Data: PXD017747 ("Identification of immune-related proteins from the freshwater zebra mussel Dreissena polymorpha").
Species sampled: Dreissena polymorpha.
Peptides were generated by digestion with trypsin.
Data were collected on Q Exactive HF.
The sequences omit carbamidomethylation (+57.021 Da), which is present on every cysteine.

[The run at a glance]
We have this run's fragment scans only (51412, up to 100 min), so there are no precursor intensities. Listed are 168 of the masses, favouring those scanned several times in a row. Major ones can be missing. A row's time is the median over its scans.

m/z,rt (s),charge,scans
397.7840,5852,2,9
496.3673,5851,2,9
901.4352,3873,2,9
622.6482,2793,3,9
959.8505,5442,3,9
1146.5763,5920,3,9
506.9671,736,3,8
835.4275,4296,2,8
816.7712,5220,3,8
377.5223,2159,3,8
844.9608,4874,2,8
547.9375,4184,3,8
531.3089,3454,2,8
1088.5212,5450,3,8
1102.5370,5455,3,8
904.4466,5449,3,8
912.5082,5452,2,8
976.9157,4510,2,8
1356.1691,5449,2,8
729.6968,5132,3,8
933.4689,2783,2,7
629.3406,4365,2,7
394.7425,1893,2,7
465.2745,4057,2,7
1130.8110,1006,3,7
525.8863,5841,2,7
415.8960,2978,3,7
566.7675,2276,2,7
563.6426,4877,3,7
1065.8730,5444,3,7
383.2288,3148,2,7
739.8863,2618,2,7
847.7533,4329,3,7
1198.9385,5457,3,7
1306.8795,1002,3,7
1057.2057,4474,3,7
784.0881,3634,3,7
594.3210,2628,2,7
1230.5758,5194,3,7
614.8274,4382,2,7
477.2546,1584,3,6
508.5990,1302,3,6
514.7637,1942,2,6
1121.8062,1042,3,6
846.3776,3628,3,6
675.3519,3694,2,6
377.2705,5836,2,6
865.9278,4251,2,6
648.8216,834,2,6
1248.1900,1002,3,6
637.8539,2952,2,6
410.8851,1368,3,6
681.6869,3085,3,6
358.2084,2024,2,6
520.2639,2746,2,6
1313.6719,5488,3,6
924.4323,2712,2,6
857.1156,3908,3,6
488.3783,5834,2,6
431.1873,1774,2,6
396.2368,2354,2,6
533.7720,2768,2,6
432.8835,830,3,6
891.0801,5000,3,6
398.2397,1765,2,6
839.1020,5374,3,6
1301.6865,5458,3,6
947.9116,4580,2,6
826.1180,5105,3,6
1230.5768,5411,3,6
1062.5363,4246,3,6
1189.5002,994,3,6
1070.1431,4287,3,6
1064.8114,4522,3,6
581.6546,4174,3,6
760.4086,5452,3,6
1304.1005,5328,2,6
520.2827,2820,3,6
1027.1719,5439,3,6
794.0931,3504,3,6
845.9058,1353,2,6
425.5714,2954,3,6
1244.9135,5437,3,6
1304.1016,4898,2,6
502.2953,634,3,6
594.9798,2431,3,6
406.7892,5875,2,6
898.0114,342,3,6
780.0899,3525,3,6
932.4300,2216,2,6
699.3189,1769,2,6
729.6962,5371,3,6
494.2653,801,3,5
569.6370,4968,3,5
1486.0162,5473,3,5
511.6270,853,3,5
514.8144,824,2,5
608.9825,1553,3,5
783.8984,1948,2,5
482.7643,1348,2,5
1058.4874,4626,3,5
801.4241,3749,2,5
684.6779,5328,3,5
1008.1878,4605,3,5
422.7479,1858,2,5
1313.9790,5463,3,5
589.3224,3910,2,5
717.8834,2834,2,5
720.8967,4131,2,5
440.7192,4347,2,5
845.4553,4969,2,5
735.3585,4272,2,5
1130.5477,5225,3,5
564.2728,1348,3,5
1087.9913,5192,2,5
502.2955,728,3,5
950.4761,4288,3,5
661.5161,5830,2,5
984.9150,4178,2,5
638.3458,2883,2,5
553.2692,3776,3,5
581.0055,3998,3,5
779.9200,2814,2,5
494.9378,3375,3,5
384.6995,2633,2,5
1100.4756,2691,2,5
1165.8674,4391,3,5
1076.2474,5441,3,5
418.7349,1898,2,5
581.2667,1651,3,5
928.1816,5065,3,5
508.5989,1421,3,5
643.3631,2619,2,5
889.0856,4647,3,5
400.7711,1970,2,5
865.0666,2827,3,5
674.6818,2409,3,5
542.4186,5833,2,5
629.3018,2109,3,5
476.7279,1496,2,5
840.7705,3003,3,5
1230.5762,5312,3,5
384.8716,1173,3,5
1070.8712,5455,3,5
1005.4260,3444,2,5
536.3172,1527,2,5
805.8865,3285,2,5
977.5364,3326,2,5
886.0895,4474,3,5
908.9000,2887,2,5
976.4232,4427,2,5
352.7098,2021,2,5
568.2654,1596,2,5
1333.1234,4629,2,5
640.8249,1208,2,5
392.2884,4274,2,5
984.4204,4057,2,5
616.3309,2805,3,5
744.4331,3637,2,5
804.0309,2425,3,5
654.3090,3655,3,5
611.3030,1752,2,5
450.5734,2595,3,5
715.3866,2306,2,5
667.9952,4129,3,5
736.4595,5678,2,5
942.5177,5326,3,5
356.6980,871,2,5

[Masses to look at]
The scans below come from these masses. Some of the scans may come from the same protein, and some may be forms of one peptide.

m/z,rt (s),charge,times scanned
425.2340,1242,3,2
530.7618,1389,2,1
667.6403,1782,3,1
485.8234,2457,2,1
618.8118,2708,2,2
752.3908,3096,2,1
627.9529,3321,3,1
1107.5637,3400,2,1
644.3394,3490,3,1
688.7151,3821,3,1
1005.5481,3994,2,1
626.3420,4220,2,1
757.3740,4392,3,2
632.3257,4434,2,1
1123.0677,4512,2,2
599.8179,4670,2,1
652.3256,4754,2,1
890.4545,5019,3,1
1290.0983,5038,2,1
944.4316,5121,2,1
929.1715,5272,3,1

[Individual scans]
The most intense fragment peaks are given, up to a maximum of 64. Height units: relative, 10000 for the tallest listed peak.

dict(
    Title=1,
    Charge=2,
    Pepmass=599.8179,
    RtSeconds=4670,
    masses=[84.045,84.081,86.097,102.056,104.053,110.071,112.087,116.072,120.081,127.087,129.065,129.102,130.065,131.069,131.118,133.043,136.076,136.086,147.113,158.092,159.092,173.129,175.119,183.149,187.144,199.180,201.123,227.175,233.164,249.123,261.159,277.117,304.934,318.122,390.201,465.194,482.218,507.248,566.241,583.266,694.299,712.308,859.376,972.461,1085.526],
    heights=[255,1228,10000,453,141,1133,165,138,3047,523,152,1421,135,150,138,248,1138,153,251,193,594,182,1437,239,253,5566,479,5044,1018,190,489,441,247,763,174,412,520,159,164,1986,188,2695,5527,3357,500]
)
Candidate: LLIFETFCR - confident, 99%
What each peak is:
175.119 → y1
482.218 → y3
583.266 → y4
712.308 → y5
859.376 → y6
972.461 → y7
227.175 → b2
158.092 → y1-NH3
318.122 → y2-NH3
465.194 → y3-NH3
566.241 → y4-NH3
694.299 → y5-H2O
199.180 → a2
233.164 → int(IF-CO)
249.123 → int(TF)
261.159 → int(IF)
277.117 → int(FE)
390.201 → int(IFE)
84.045 → immonium E-H2O
86.097 → immonium L/I
102.056 → immonium E
112.087 → immonium R-NH3
120.081 → immonium F
133.043 → immonium C(cam)

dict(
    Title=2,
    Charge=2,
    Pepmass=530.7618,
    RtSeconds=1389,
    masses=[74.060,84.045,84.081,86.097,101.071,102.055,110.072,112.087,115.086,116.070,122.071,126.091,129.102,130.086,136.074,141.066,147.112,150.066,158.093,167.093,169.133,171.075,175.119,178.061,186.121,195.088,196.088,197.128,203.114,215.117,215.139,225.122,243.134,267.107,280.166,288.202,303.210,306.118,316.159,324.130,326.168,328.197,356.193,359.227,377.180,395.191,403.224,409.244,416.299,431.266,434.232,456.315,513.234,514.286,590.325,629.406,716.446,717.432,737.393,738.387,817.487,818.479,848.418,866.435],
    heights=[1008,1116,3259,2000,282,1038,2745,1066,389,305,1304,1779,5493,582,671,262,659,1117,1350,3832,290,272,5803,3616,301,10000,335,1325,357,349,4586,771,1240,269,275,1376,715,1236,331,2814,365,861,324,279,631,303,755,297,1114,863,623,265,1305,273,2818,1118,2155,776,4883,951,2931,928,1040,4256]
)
Candidate: GHEFGVTTGR - confident, 99%
What each peak is:
175.119 → y1
434.232 → y4
590.325 → y6
737.393 → y7
866.435 → y8
195.088 → b2
324.130 → b3
158.093 → y1-NH3
316.159 → y3-NH3
848.418 → y8-H2O
306.118 → b3-H2O
167.093 → a2
267.107 → int(HE)
74.060 → immonium T
84.045 → immonium E-H2O
102.055 → immonium E
110.072 → immonium H
112.087 → immonium R-NH3

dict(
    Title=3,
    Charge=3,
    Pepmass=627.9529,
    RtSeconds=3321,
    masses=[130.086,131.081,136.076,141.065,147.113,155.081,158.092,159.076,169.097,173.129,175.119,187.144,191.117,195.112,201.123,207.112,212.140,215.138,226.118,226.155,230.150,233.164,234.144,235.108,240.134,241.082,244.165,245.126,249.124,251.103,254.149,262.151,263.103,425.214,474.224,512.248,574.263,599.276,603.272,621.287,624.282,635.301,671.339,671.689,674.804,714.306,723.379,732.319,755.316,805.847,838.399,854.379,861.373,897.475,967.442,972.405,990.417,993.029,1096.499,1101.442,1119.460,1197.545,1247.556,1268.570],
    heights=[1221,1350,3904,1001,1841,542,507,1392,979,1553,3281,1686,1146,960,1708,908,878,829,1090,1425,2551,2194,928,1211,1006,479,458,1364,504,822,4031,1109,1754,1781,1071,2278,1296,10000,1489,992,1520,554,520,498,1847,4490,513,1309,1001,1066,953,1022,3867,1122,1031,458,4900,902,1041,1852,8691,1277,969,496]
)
Candidate: GTLFDTKEEFDSSYSR - confident, 99%
What each peak is:
175.119 → y1
262.151 → y2
425.214 → y3
512.248 → y4
599.276 → y5
714.306 → y6
861.373 → y7
990.417 → y8
1119.460 → y9
1247.556 → y10
624.282 → y10++
674.804 → y11++
732.319 → y12++
805.847 → y13++
159.076 → b2
635.301 → b6
854.379 → b15++
158.092 → y1-NH3
245.126 → y2-NH3
972.405 → y8-H2O
1101.442 → y9-H2O
141.065 → b2-H2O
254.149 → b3-H2O
131.081 → a2
244.165 → a3
187.144 → int(TL-CO)
212.140 → int(TK-H2O)
215.138 → int(TL)
230.150 → int(TK)
235.108 → int(FD-CO)
251.103 → int(SY)
263.103 → int(FD)
136.076 → immonium Y

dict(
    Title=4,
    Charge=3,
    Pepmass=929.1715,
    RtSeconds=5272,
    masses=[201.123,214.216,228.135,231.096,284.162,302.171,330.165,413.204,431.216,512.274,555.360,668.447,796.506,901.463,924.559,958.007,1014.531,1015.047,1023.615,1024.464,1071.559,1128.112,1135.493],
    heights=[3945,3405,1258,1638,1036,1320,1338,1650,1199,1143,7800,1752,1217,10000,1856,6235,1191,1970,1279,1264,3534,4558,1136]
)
Candidate: unknown

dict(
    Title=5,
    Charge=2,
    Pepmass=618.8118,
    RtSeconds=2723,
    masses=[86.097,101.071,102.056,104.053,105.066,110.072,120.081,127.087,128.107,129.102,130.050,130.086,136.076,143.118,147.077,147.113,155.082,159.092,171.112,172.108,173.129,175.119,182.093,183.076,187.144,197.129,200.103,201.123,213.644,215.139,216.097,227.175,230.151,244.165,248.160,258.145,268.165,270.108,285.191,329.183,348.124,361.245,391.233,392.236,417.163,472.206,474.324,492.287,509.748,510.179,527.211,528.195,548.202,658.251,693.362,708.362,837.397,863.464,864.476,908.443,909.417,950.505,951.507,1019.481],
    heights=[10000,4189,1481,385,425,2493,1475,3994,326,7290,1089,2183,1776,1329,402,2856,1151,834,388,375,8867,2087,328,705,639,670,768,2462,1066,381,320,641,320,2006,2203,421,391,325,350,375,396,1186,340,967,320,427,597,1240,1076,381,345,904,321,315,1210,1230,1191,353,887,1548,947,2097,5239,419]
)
Candidate: SLQAETDMITK - confident, 99%
What each peak is:
147.113 → y1
248.160 → y2
361.245 → y3
492.287 → y4
708.362 → y6
837.397 → y7
908.443 → y8
201.123 → b2
329.183 → b3
129.102 → y1-H2O
130.086 → y1-NH3
230.151 → y2-H2O
1019.481 → y9-NH3
509.748 → y9-H2O++
173.129 → a2
172.108 → int(QA-CO)
187.144 → int(IT-CO)
197.129 → int(IT-H2O)
200.103 → int(QA)
215.139 → int(IT)
348.124 → int(TDM)
417.163 → int(AETD)
86.097 → immonium L/I
101.071 → immonium Q
102.056 → immonium E
104.053 → immonium M

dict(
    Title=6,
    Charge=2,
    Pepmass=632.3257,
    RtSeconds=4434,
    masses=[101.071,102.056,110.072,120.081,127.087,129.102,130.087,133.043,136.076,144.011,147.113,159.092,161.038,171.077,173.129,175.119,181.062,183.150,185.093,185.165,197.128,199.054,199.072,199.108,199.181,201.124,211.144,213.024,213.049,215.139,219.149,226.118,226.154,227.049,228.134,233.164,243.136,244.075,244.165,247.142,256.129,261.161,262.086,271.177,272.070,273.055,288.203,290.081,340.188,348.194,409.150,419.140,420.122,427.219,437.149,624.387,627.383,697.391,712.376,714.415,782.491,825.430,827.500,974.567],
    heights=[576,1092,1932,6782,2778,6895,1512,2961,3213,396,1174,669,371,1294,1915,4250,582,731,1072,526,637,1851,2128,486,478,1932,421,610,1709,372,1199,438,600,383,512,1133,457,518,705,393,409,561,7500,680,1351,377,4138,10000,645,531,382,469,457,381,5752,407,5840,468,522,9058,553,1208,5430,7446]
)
Candidate: CEFLSPLELR - confident, 99%
What each peak is:
175.119 → y1
288.203 → y2
627.383 → y5
714.415 → y6
827.500 → y7
974.567 → y8
290.081 → b2
437.149 → b3
271.177 → y2-NH3
697.391 → y6-NH3
272.070 → b2-H2O
419.140 → b3-H2O
133.043 → a1
262.086 → a2
409.150 → a3
173.129 → int(LS-CO)
183.150 → int(PL-CO)
185.093 → int(SP)
201.124 → int(LS)
211.144 → int(PL)
215.139 → int(LE-CO)
233.164 → int(FL-CO)
243.136 → int(LE)
261.161 → int(FL)
340.188 → int(PLE)
348.194 → int(FLS)
427.219 → int(SPLE)
102.056 → immonium E
120.081 → immonium F

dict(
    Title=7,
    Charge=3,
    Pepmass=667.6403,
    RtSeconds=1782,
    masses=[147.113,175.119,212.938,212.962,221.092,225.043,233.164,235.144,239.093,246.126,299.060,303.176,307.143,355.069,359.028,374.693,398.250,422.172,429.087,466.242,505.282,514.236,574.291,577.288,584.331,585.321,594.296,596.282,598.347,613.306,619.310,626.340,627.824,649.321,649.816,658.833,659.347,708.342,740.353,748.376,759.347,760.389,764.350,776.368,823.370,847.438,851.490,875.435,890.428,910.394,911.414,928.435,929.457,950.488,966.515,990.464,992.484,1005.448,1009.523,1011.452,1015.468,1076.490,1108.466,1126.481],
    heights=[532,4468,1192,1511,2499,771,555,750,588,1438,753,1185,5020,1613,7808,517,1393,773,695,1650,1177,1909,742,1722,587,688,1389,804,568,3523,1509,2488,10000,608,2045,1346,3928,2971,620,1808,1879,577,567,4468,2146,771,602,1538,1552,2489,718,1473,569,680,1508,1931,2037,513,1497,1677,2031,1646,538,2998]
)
Candidate: QNRDVYVDTSDNQYQR - confident, 99%
What each peak is:
175.119 → y1
303.176 → y2
466.242 → y3
594.296 → y4
708.342 → y5
823.370 → y6
910.394 → y7
1011.452 → y8
1126.481 → y9
514.236 → b4
613.306 → b5
776.368 → b6
875.435 → b7
990.464 → b8
1108.466 → y9-H2O
596.282 → b5-NH3
759.347 → b6-NH3
748.376 → a6
847.438 → a7

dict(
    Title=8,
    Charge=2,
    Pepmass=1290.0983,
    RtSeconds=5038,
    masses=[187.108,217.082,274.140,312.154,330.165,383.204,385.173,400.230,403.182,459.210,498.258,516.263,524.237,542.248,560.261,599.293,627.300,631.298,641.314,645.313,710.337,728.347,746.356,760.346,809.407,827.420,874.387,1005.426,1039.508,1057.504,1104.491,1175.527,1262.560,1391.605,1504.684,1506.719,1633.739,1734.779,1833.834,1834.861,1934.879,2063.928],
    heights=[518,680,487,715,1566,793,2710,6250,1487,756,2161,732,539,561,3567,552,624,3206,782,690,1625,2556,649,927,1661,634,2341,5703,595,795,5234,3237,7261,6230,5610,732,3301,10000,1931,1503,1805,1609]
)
Candidate: no confident match

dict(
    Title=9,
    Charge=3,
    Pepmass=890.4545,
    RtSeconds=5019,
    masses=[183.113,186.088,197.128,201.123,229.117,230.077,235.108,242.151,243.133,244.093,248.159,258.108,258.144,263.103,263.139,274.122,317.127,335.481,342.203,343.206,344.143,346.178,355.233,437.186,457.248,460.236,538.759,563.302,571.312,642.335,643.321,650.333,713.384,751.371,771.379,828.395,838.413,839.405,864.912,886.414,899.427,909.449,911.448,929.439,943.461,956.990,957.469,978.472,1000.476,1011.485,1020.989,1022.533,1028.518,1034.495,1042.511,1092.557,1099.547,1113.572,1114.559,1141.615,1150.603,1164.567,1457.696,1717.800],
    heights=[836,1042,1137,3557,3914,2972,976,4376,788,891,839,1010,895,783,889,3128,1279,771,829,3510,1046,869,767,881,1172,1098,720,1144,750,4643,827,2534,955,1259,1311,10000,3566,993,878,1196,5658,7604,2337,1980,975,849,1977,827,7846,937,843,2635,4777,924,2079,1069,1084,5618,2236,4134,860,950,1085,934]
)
Candidate: TGLGGEVVSEVIMGQVLTAGEGQNPAR - probable, 90%
What each peak is:
343.206 → y3
457.248 → y4
642.335 → y6
771.379 → y7
828.395 → y8
899.427 → y9
1000.476 → y10
1113.572 → y11
713.384 → b8
929.439 → b10
1028.518 → b11
1141.615 → b12
911.448 → b10-H2O
186.088 → int(GQ)
201.123 → int(EV-CO)
229.117 → int(EV)
244.093 → int(GGE)
258.108 → int(AGE)
317.127 → int(MGQ)
342.203 → int(EVI)

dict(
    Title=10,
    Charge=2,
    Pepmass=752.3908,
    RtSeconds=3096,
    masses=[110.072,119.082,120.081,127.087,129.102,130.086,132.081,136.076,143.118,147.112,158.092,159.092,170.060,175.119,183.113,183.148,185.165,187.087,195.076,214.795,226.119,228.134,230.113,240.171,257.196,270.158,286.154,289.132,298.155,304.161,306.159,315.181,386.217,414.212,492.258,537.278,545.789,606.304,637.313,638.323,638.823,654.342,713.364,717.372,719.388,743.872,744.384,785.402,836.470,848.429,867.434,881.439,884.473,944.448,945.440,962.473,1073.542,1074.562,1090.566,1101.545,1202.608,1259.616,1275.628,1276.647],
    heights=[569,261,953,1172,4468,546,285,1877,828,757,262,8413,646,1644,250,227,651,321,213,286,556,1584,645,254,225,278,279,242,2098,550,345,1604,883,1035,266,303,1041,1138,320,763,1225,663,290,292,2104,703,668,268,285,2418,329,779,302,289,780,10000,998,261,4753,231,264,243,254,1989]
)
Candidate: AGVWKNEVQSVMR - likely, 75%; or anything else - unlikely, 25%
What each peak is:
175.119 → y1
306.159 → y2
492.258 → y4
719.388 → y6
848.429 → y7
962.473 → y8
1090.566 → y9
545.789 → y9++
1276.647 → y10
638.823 → y10++
228.134 → b3
414.212 → b4
785.402 → b7
884.473 → b8
158.092 → y1-NH3
289.132 → y2-NH3
944.448 → y8-H2O
945.440 → y8-NH3
1073.542 → y9-NH3
537.278 → y9-NH3++
1259.616 → y10-NH3
867.434 → b8-NH3
386.217 → a4
743.872 → precursor-NH3++
286.154 → int(VW)
315.181 → int(WK)
159.092 → immonium W

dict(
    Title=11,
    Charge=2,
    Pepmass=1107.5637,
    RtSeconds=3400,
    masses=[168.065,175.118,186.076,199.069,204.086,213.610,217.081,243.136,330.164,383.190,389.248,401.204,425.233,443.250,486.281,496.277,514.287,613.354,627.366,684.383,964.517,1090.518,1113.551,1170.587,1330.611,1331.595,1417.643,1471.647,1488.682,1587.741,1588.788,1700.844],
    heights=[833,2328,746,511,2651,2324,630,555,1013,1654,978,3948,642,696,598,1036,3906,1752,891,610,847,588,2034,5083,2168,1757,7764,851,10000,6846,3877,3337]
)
Candidate: LASEIIVASCGPQQNQETLR - confident, 99%
What each peak is:
175.118 → y1
389.248 → y3
1113.551 → y9
1170.587 → y10
1330.611 → y11
1417.643 → y12
1488.682 → y13
1587.741 → y14
1700.844 → y15
401.204 → b4
514.287 → b5
627.366 → b6
1471.647 → y13-NH3
383.190 → b4-H2O
496.277 → b5-H2O
199.069 → int(SE-H2O)
217.081 → int(SE)
330.164 → int(SEI)
443.250 → int(SEII)

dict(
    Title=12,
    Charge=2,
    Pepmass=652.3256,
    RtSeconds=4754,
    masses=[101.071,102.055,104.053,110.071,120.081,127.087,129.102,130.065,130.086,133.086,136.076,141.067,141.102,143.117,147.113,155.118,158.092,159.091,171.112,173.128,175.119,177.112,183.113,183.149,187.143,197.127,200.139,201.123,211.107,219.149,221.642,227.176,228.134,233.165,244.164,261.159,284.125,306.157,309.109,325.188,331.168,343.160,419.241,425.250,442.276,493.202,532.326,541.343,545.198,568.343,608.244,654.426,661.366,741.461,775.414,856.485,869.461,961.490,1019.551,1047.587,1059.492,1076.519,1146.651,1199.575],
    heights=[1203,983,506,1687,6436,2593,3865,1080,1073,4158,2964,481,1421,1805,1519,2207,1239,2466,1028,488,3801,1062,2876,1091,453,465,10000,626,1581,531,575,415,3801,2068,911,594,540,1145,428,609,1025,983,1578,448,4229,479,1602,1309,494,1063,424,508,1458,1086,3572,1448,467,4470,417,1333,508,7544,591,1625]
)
Candidate: NLDWNELLMR - confident, 99%
What each peak is:
175.119 → y1
306.157 → y2
419.241 → y3
532.326 → y4
661.366 → y5
775.414 → y6
961.490 → y7
1076.519 → y8
228.134 → b2
343.160 → b3
158.092 → y1-NH3
1059.492 → y8-NH3
211.107 → b2-NH3
200.139 → a2
227.176 → int(LL)
545.198 → int(DWNE)
102.055 → immonium E
104.053 → immonium M
159.091 → immonium W

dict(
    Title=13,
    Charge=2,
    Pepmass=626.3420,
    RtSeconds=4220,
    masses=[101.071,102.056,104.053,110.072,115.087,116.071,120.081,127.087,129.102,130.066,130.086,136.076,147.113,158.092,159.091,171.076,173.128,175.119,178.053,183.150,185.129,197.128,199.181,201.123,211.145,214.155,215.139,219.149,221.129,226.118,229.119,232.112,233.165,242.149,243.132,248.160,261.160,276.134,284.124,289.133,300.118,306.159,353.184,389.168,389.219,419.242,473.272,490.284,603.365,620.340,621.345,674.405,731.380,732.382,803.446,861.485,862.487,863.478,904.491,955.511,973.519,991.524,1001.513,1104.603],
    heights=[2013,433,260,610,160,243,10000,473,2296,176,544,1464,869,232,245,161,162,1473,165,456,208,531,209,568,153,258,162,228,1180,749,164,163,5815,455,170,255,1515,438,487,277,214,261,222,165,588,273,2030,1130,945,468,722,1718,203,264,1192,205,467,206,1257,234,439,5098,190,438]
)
Candidate: FLSTEAIAIMR - confident, 99%
What each peak is:
175.119 → y1
306.159 → y2
419.242 → y3
490.284 → y4
603.365 → y5
674.405 → y6
803.446 → y7
904.491 → y8
991.524 → y9
1104.603 → y10
261.160 → b2
158.092 → y1-NH3
289.133 → y2-NH3
973.519 → y9-H2O
233.165 → a2
173.128 → int(LS-CO)
185.129 → int(AI)
201.123 → int(LS)
389.168 → int(STEA)
102.056 → immonium E
104.053 → immonium M
120.081 → immonium F

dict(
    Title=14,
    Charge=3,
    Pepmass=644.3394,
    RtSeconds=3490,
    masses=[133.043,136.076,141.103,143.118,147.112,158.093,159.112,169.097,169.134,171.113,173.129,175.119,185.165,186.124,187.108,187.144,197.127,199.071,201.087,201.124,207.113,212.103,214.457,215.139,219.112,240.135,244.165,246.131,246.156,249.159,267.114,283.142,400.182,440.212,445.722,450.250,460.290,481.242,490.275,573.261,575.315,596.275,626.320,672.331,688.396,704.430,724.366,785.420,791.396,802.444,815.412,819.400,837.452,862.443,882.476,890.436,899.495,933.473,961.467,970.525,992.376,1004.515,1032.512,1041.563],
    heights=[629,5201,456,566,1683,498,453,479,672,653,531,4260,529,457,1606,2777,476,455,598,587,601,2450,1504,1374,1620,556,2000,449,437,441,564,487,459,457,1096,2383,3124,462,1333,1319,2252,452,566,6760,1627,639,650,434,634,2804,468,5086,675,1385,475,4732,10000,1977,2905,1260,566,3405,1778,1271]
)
Candidate: RLESGEFAAAPNLDTIAR - confident, 99%
What each peak is:
175.119 → y1
246.156 → y2
460.290 → y4
575.315 → y5
688.396 → y6
802.444 → y7
899.495 → y8
450.250 → y8++
970.525 → y9
1041.563 → y10
672.331 → b6
819.400 → b7
890.436 → b8
445.722 → b8++
961.467 → b9
481.242 → b9++
1032.512 → b10
158.093 → y1-NH3
785.420 → y7-NH3
882.476 → y8-NH3
862.443 → a8
933.473 → a9
1004.515 → a10
141.103 → int(AP-CO)
169.097 → int(AP)
187.144 → int(TI-CO)
197.127 → int(TI-H2O)
212.103 → int(PN)
215.139 → int(TI)
219.112 → int(FA)
240.135 → int(AAP)
283.142 → int(APN)
440.212 → int(PNLD)

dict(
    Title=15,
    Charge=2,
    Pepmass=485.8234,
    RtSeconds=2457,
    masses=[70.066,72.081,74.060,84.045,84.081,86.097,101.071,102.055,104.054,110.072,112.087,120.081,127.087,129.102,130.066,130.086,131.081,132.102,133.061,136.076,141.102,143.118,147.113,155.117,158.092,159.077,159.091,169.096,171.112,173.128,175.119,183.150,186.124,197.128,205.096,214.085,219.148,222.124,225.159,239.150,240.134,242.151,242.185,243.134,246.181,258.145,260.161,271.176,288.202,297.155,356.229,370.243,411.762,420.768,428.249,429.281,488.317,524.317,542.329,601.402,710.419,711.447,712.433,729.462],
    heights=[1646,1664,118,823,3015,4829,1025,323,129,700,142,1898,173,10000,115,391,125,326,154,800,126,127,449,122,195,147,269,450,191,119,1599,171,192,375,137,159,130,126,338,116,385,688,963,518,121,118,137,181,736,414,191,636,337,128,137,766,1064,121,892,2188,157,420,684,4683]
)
Candidate: LKQLSLLR - probable, 90%
What each peak is:
175.119 → y1
288.202 → y2
488.317 → y4
601.402 → y5
729.462 → y6
429.281 → y7++
242.185 → b2
370.243 → b3
158.092 → y1-NH3
271.176 → y2-NH3
711.447 → y6-H2O
712.433 → y6-NH3
356.229 → y6-H2O++
420.768 → y7-NH3++
225.159 → b2-NH3
84.045 → immonium Q-NH3
84.081 → immonium K-NH3
86.097 → immonium L/I
101.071 → immonium Q
112.087 → immonium R-NH3

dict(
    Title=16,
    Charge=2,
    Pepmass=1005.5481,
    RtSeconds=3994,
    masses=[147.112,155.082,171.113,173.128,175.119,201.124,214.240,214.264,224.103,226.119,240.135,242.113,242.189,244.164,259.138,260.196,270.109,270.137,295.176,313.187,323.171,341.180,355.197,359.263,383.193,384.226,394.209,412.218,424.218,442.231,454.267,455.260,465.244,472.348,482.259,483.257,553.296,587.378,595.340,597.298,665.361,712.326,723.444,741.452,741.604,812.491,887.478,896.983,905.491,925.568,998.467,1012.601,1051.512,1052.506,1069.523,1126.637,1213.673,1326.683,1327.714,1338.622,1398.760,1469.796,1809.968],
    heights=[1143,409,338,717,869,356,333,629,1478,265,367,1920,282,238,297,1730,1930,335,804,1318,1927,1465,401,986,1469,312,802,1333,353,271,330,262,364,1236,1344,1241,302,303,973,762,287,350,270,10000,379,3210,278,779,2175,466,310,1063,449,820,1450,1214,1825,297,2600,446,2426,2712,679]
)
Candidate: VTPGSVAANSNSLAPGDLVLK - confident, 99%
What each peak is:
147.112 → y1
260.196 → y2
359.263 → y3
472.348 → y4
587.378 → y5
741.452 → y7
812.491 → y8
925.568 → y9
1012.601 → y10
1126.637 → y11
1213.673 → y12
1327.714 → y13
1398.760 → y14
1469.796 → y15
1809.968 → y19
905.491 → y19++
201.124 → b2
355.197 → b4
442.231 → b5
723.444 → y7-H2O
896.983 → y19-NH3++
424.218 → b5-H2O
665.361 → b8-H2O
173.128 → a2
155.082 → int(PG)
171.113 → int(VA)
224.103 → int(PGS-H2O)
226.119 → int(APG)
242.113 → int(PGS)
270.109 → int(PGD)
341.180 → int(PGSV)
383.193 → int(PGDL)
412.218 → int(PGSVA)
482.259 → int(PGDLV)
483.257 → int(PGSVAA)
595.340 → int(PGDLVL)

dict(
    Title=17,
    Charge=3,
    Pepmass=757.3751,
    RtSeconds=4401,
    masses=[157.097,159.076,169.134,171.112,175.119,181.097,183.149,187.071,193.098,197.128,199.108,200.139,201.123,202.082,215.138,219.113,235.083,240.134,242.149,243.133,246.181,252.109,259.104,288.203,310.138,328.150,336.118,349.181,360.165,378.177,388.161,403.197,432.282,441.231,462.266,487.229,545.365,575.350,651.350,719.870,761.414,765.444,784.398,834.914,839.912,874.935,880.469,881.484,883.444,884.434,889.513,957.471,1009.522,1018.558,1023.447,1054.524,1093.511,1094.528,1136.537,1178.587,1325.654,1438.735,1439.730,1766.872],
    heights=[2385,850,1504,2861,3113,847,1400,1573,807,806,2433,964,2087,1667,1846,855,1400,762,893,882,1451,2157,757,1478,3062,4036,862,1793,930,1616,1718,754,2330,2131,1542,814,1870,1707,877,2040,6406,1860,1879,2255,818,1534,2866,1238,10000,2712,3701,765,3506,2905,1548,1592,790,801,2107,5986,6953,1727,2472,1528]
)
Candidate: VGSGGFPTELFCEKGELLSSR - confident, 99%
What each peak is:
175.119 → y1
349.181 → y3
462.266 → y4
575.350 → y5
761.414 → y7
889.513 → y8
1018.558 → y9
1178.587 → y10
1325.654 → y11
1438.735 → y12
719.870 → y12++
784.398 → y13++
834.914 → y14++
883.444 → y15++
157.097 → b2
874.935 → y15-NH3++
487.229 → b6-H2O
159.076 → int(GE-CO)
171.112 → int(PT-CO)
181.097 → int(PT-H2O)
187.071 → int(GE)
199.108 → int(PT)
201.123 → int(LS)
202.082 → int(GSG)
215.138 → int(EL-CO)
243.133 → int(EL)
259.104 → int(GSGG)
310.138 → int(PTE-H2O)
328.150 → int(PTE)
403.197 → int(GFPT)
441.231 → int(PTEL)
1439.730 → y12 M+1

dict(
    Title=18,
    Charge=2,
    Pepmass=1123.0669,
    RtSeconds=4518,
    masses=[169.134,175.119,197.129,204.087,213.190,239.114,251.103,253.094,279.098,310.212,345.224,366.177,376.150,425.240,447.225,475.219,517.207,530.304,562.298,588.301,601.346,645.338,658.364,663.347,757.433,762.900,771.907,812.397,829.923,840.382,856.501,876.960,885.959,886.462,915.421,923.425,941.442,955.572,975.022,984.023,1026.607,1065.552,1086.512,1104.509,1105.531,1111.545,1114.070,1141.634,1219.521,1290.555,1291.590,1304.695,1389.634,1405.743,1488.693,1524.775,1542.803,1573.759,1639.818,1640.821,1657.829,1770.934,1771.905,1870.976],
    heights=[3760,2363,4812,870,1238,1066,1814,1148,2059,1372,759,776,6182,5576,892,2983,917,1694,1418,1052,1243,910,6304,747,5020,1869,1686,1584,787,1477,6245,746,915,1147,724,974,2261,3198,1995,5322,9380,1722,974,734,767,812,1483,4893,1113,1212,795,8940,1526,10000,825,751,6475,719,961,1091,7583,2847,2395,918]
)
Candidate: DYPVIDHTYDAVVVGAGGAGLR - confident, 99%
What each peak is:
175.119 → y1
345.224 → y3
530.304 → y6
601.346 → y7
658.364 → y8
757.433 → y9
856.501 → y10
955.572 → y11
1026.607 → y12
1141.634 → y13
1304.695 → y14
1405.743 → y15
1542.803 → y16
771.907 → y16++
1657.829 → y17
885.959 → y18++
984.023 → y20++
1065.552 → y21++
279.098 → b2
376.150 → b3
475.219 → b4
588.301 → b5
840.382 → b7
941.442 → b8
1104.509 → b9
1219.521 → b10
1290.555 → b11
1389.634 → b12
1488.693 → b13
762.900 → y16-H2O++
1639.818 → y17-H2O
876.960 → y18-H2O++
975.022 → y20-H2O++
923.425 → b8-H2O
251.103 → a2
447.225 → a4
812.397 → a7
1114.070 → precursor-H2O++
169.134 → int(PV-CO)
197.129 → int(PV)
239.114 → int(HT)
253.094 → int(DH)
310.212 → int(PVI)
366.177 → int(IDH)
425.240 → int(PVID)
517.207 → int(DHTY)
562.298 → int(PVIDH)
663.347 → int(PVIDHT)
886.462 → y18++ M+1
1640.821 → y17-H2O M+1

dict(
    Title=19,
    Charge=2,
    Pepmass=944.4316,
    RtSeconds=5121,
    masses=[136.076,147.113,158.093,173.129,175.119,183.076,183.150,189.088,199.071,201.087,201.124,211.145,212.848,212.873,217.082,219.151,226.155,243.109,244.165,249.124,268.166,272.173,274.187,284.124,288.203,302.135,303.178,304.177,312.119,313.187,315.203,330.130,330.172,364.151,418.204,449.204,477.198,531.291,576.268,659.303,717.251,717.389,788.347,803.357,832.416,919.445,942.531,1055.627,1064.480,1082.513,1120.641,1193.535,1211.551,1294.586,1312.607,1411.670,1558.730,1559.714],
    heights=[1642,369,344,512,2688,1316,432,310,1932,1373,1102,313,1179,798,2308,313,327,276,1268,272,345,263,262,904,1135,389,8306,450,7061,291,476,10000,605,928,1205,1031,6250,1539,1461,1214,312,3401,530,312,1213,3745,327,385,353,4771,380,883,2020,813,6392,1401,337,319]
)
Candidate: (+42.01)-ASEFVTEYSDSVLDGAR - confident, 99%
What each peak is:
175.119 → y1
303.178 → y3
418.204 → y4
531.291 → y5
717.389 → y7
832.416 → y8
919.445 → y9
1082.513 → y10
1211.551 → y11
1312.607 → y12
1411.670 → y13
1558.730 → y14
201.087 → b2
330.130 → b3
477.198 → b4
576.268 → b5
158.093 → y1-NH3
1193.535 → y11-H2O
1294.586 → y12-H2O
183.076 → b2-H2O
312.119 → b3-H2O
659.303 → b6-H2O
788.347 → b7-H2O
302.135 → a3
449.204 → a4
173.129 → int(VT-CO)
189.088 → int(SE-CO)
199.071 → int(SE-H2O)
201.124 → int(VT)
217.082 → int(SE)
364.151 → int(SEF)
136.076 → immonium Y

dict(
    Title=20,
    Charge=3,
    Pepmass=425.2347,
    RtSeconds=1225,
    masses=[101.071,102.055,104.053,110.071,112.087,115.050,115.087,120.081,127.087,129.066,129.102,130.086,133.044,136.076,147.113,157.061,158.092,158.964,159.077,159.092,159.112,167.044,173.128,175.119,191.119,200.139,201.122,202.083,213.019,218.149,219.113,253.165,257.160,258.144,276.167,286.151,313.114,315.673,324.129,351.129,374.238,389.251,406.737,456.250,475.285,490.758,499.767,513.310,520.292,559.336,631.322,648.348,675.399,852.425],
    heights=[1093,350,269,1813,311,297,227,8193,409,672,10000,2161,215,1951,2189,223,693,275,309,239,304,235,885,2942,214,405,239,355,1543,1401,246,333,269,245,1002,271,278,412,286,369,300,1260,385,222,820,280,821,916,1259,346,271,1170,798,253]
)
Candidate: FKGEHSLTGVAK - confident, 99%
What each peak is:
147.113 → y1
218.149 → y2
159.112 → y3++
374.238 → y4
475.285 → y5
675.399 → y7
406.737 → y8++
499.767 → y10++
276.167 → b2
129.102 → y1-H2O
130.086 → y1-NH3
200.139 → y2-H2O
201.122 → y2-NH3
490.758 → y10-H2O++
158.092 → b3-H2O++
159.077 → int(TG)
258.144 → int(TGV)
324.129 → int(GEH)
102.055 → immonium E
110.071 → immonium H
120.081 → immonium F

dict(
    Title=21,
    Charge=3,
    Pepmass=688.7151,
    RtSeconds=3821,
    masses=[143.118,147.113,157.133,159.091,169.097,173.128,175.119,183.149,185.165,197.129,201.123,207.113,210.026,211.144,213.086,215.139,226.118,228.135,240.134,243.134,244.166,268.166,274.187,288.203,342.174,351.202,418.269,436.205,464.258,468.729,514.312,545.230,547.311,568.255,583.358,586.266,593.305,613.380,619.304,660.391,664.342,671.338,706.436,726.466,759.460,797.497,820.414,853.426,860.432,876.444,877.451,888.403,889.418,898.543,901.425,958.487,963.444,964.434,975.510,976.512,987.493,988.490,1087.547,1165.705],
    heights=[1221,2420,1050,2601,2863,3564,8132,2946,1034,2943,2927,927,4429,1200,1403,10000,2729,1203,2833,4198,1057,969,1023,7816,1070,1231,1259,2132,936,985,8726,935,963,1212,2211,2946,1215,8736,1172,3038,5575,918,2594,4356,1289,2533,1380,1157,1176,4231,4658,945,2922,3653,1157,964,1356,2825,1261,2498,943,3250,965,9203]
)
Candidate: EIAPAGTGMAPGLTAIVGGRPK - probable, 90%
What each peak is:
147.113 → y1
244.166 → y2
514.312 → y5
613.380 → y6
726.466 → y7
797.497 → y8
898.543 → y9
1165.705 → y12
583.358 → y12++
243.134 → b2
464.258 → b5-H2O
215.139 → a2
226.118 → int(PAG)
240.134 → int(APA)
268.166 → int(PGL)

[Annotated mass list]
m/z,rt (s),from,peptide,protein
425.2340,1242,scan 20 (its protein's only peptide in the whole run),FKGEHSLTGVAK,Uncharacterized protein (A0A9D4KUN3) (rests on one peptide)
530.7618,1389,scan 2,GHEFGVTTGR,Adenylosuccinate synthetase (A0A9D4R8Z8)
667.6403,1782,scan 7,QNRDVYVDTSDNQYQR,PDZ domain-containing protein (A0A9D4LS34)
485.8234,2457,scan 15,LKQLSLLR,-
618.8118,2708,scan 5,SLQAETDMITK,Eukaryotic translation initiation factor 3 subunit E (A0A9D4EAE0)
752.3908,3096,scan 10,AGVWKNEVQSVMR (uncertain),-
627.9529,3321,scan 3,GTLFDTKEEFDSSYSR,peptidylprolyl isomerase (A0A9D4L7M0)
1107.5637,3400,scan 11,LASEIIVASCGPQQNQETLR,Electron transfer flavoprotein subunit beta (A0A9D3YIV6)
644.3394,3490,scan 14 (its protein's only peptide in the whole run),RLESGEFAAAPNLDTIAR,Nuclear pore complex protein Nup85 (A0A9D4LR74) (rests on one peptide)
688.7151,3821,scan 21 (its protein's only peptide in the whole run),EIAPAGTGMAPGLTAIVGGRPK,Terpene utilization protein AtuA (A0A9D4R555) (rests on one peptide)
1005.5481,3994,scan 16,VTPGSVAANSNSLAPGDLVLK,PDZ domain-containing protein (A0A9D4LS34)
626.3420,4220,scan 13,FLSTEAIAIMR,protein kinase C (A0A9D4EHH7)
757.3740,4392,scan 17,VGSGGFPTELFCEKGELLSSR,Adenylosuccinate synthetase (A0A9D4R8Z8)
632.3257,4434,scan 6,CEFLSPLELR,protein kinase C (A0A9D4EHH7)
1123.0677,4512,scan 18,DYPVIDHTYDAVVVGAGGAGLR,FAD-dependent oxidoreductase 2 FAD-binding domain-containing protein (A0A9D4S9Y9)
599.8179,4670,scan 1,LLIFETFCR,Eukaryotic translation initiation factor 3 subunit E (A0A9D4EAE0)
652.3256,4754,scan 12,NLDWNELLMR,protein kinase C (A0A9D4EHH7)
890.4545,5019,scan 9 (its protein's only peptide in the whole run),TGLGGEVVSEVIMGQVLTAGEGQNPAR,Acetyl-CoA acetyltransferase (A0A9D4HYQ9) (rests on one peptide)
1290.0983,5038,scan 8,no label,-
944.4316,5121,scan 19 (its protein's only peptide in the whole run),(+42.01)-ASEFVTEYSDSVLDGAR,B box-type domain-containing protein (A0A9D3Y434) (rests on one peptide)
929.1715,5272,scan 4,no label,-

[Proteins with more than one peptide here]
- Scans 1 and 5: 2 peptides of Eukaryotic translation initiation factor 3 subunit E (DPMN_177098, A0A9D4EAE0). These scans cover residues 84-94 and 337-345 of its 439 residues.
- Scans 2 and 17: 2 peptides of Adenylosuccinate synthetase (DPMN_101298, A0A9D4R8Z8). These scans cover residues 307-337 of its 446 residues.
- Scans 6, 12 and 13: 3 peptides of protein kinase C (DPMN_157110, A0A9D4EHH7). These scans cover residues 193-202, 877-887 and 916-925 of its 982 residues.
- Scans 7 and 16: 2 peptides of PDZ domain-containing protein (DPMN_024819, A0A9D4LS34). These scans cover residues 34-54 and 382-397 of its 620 residues.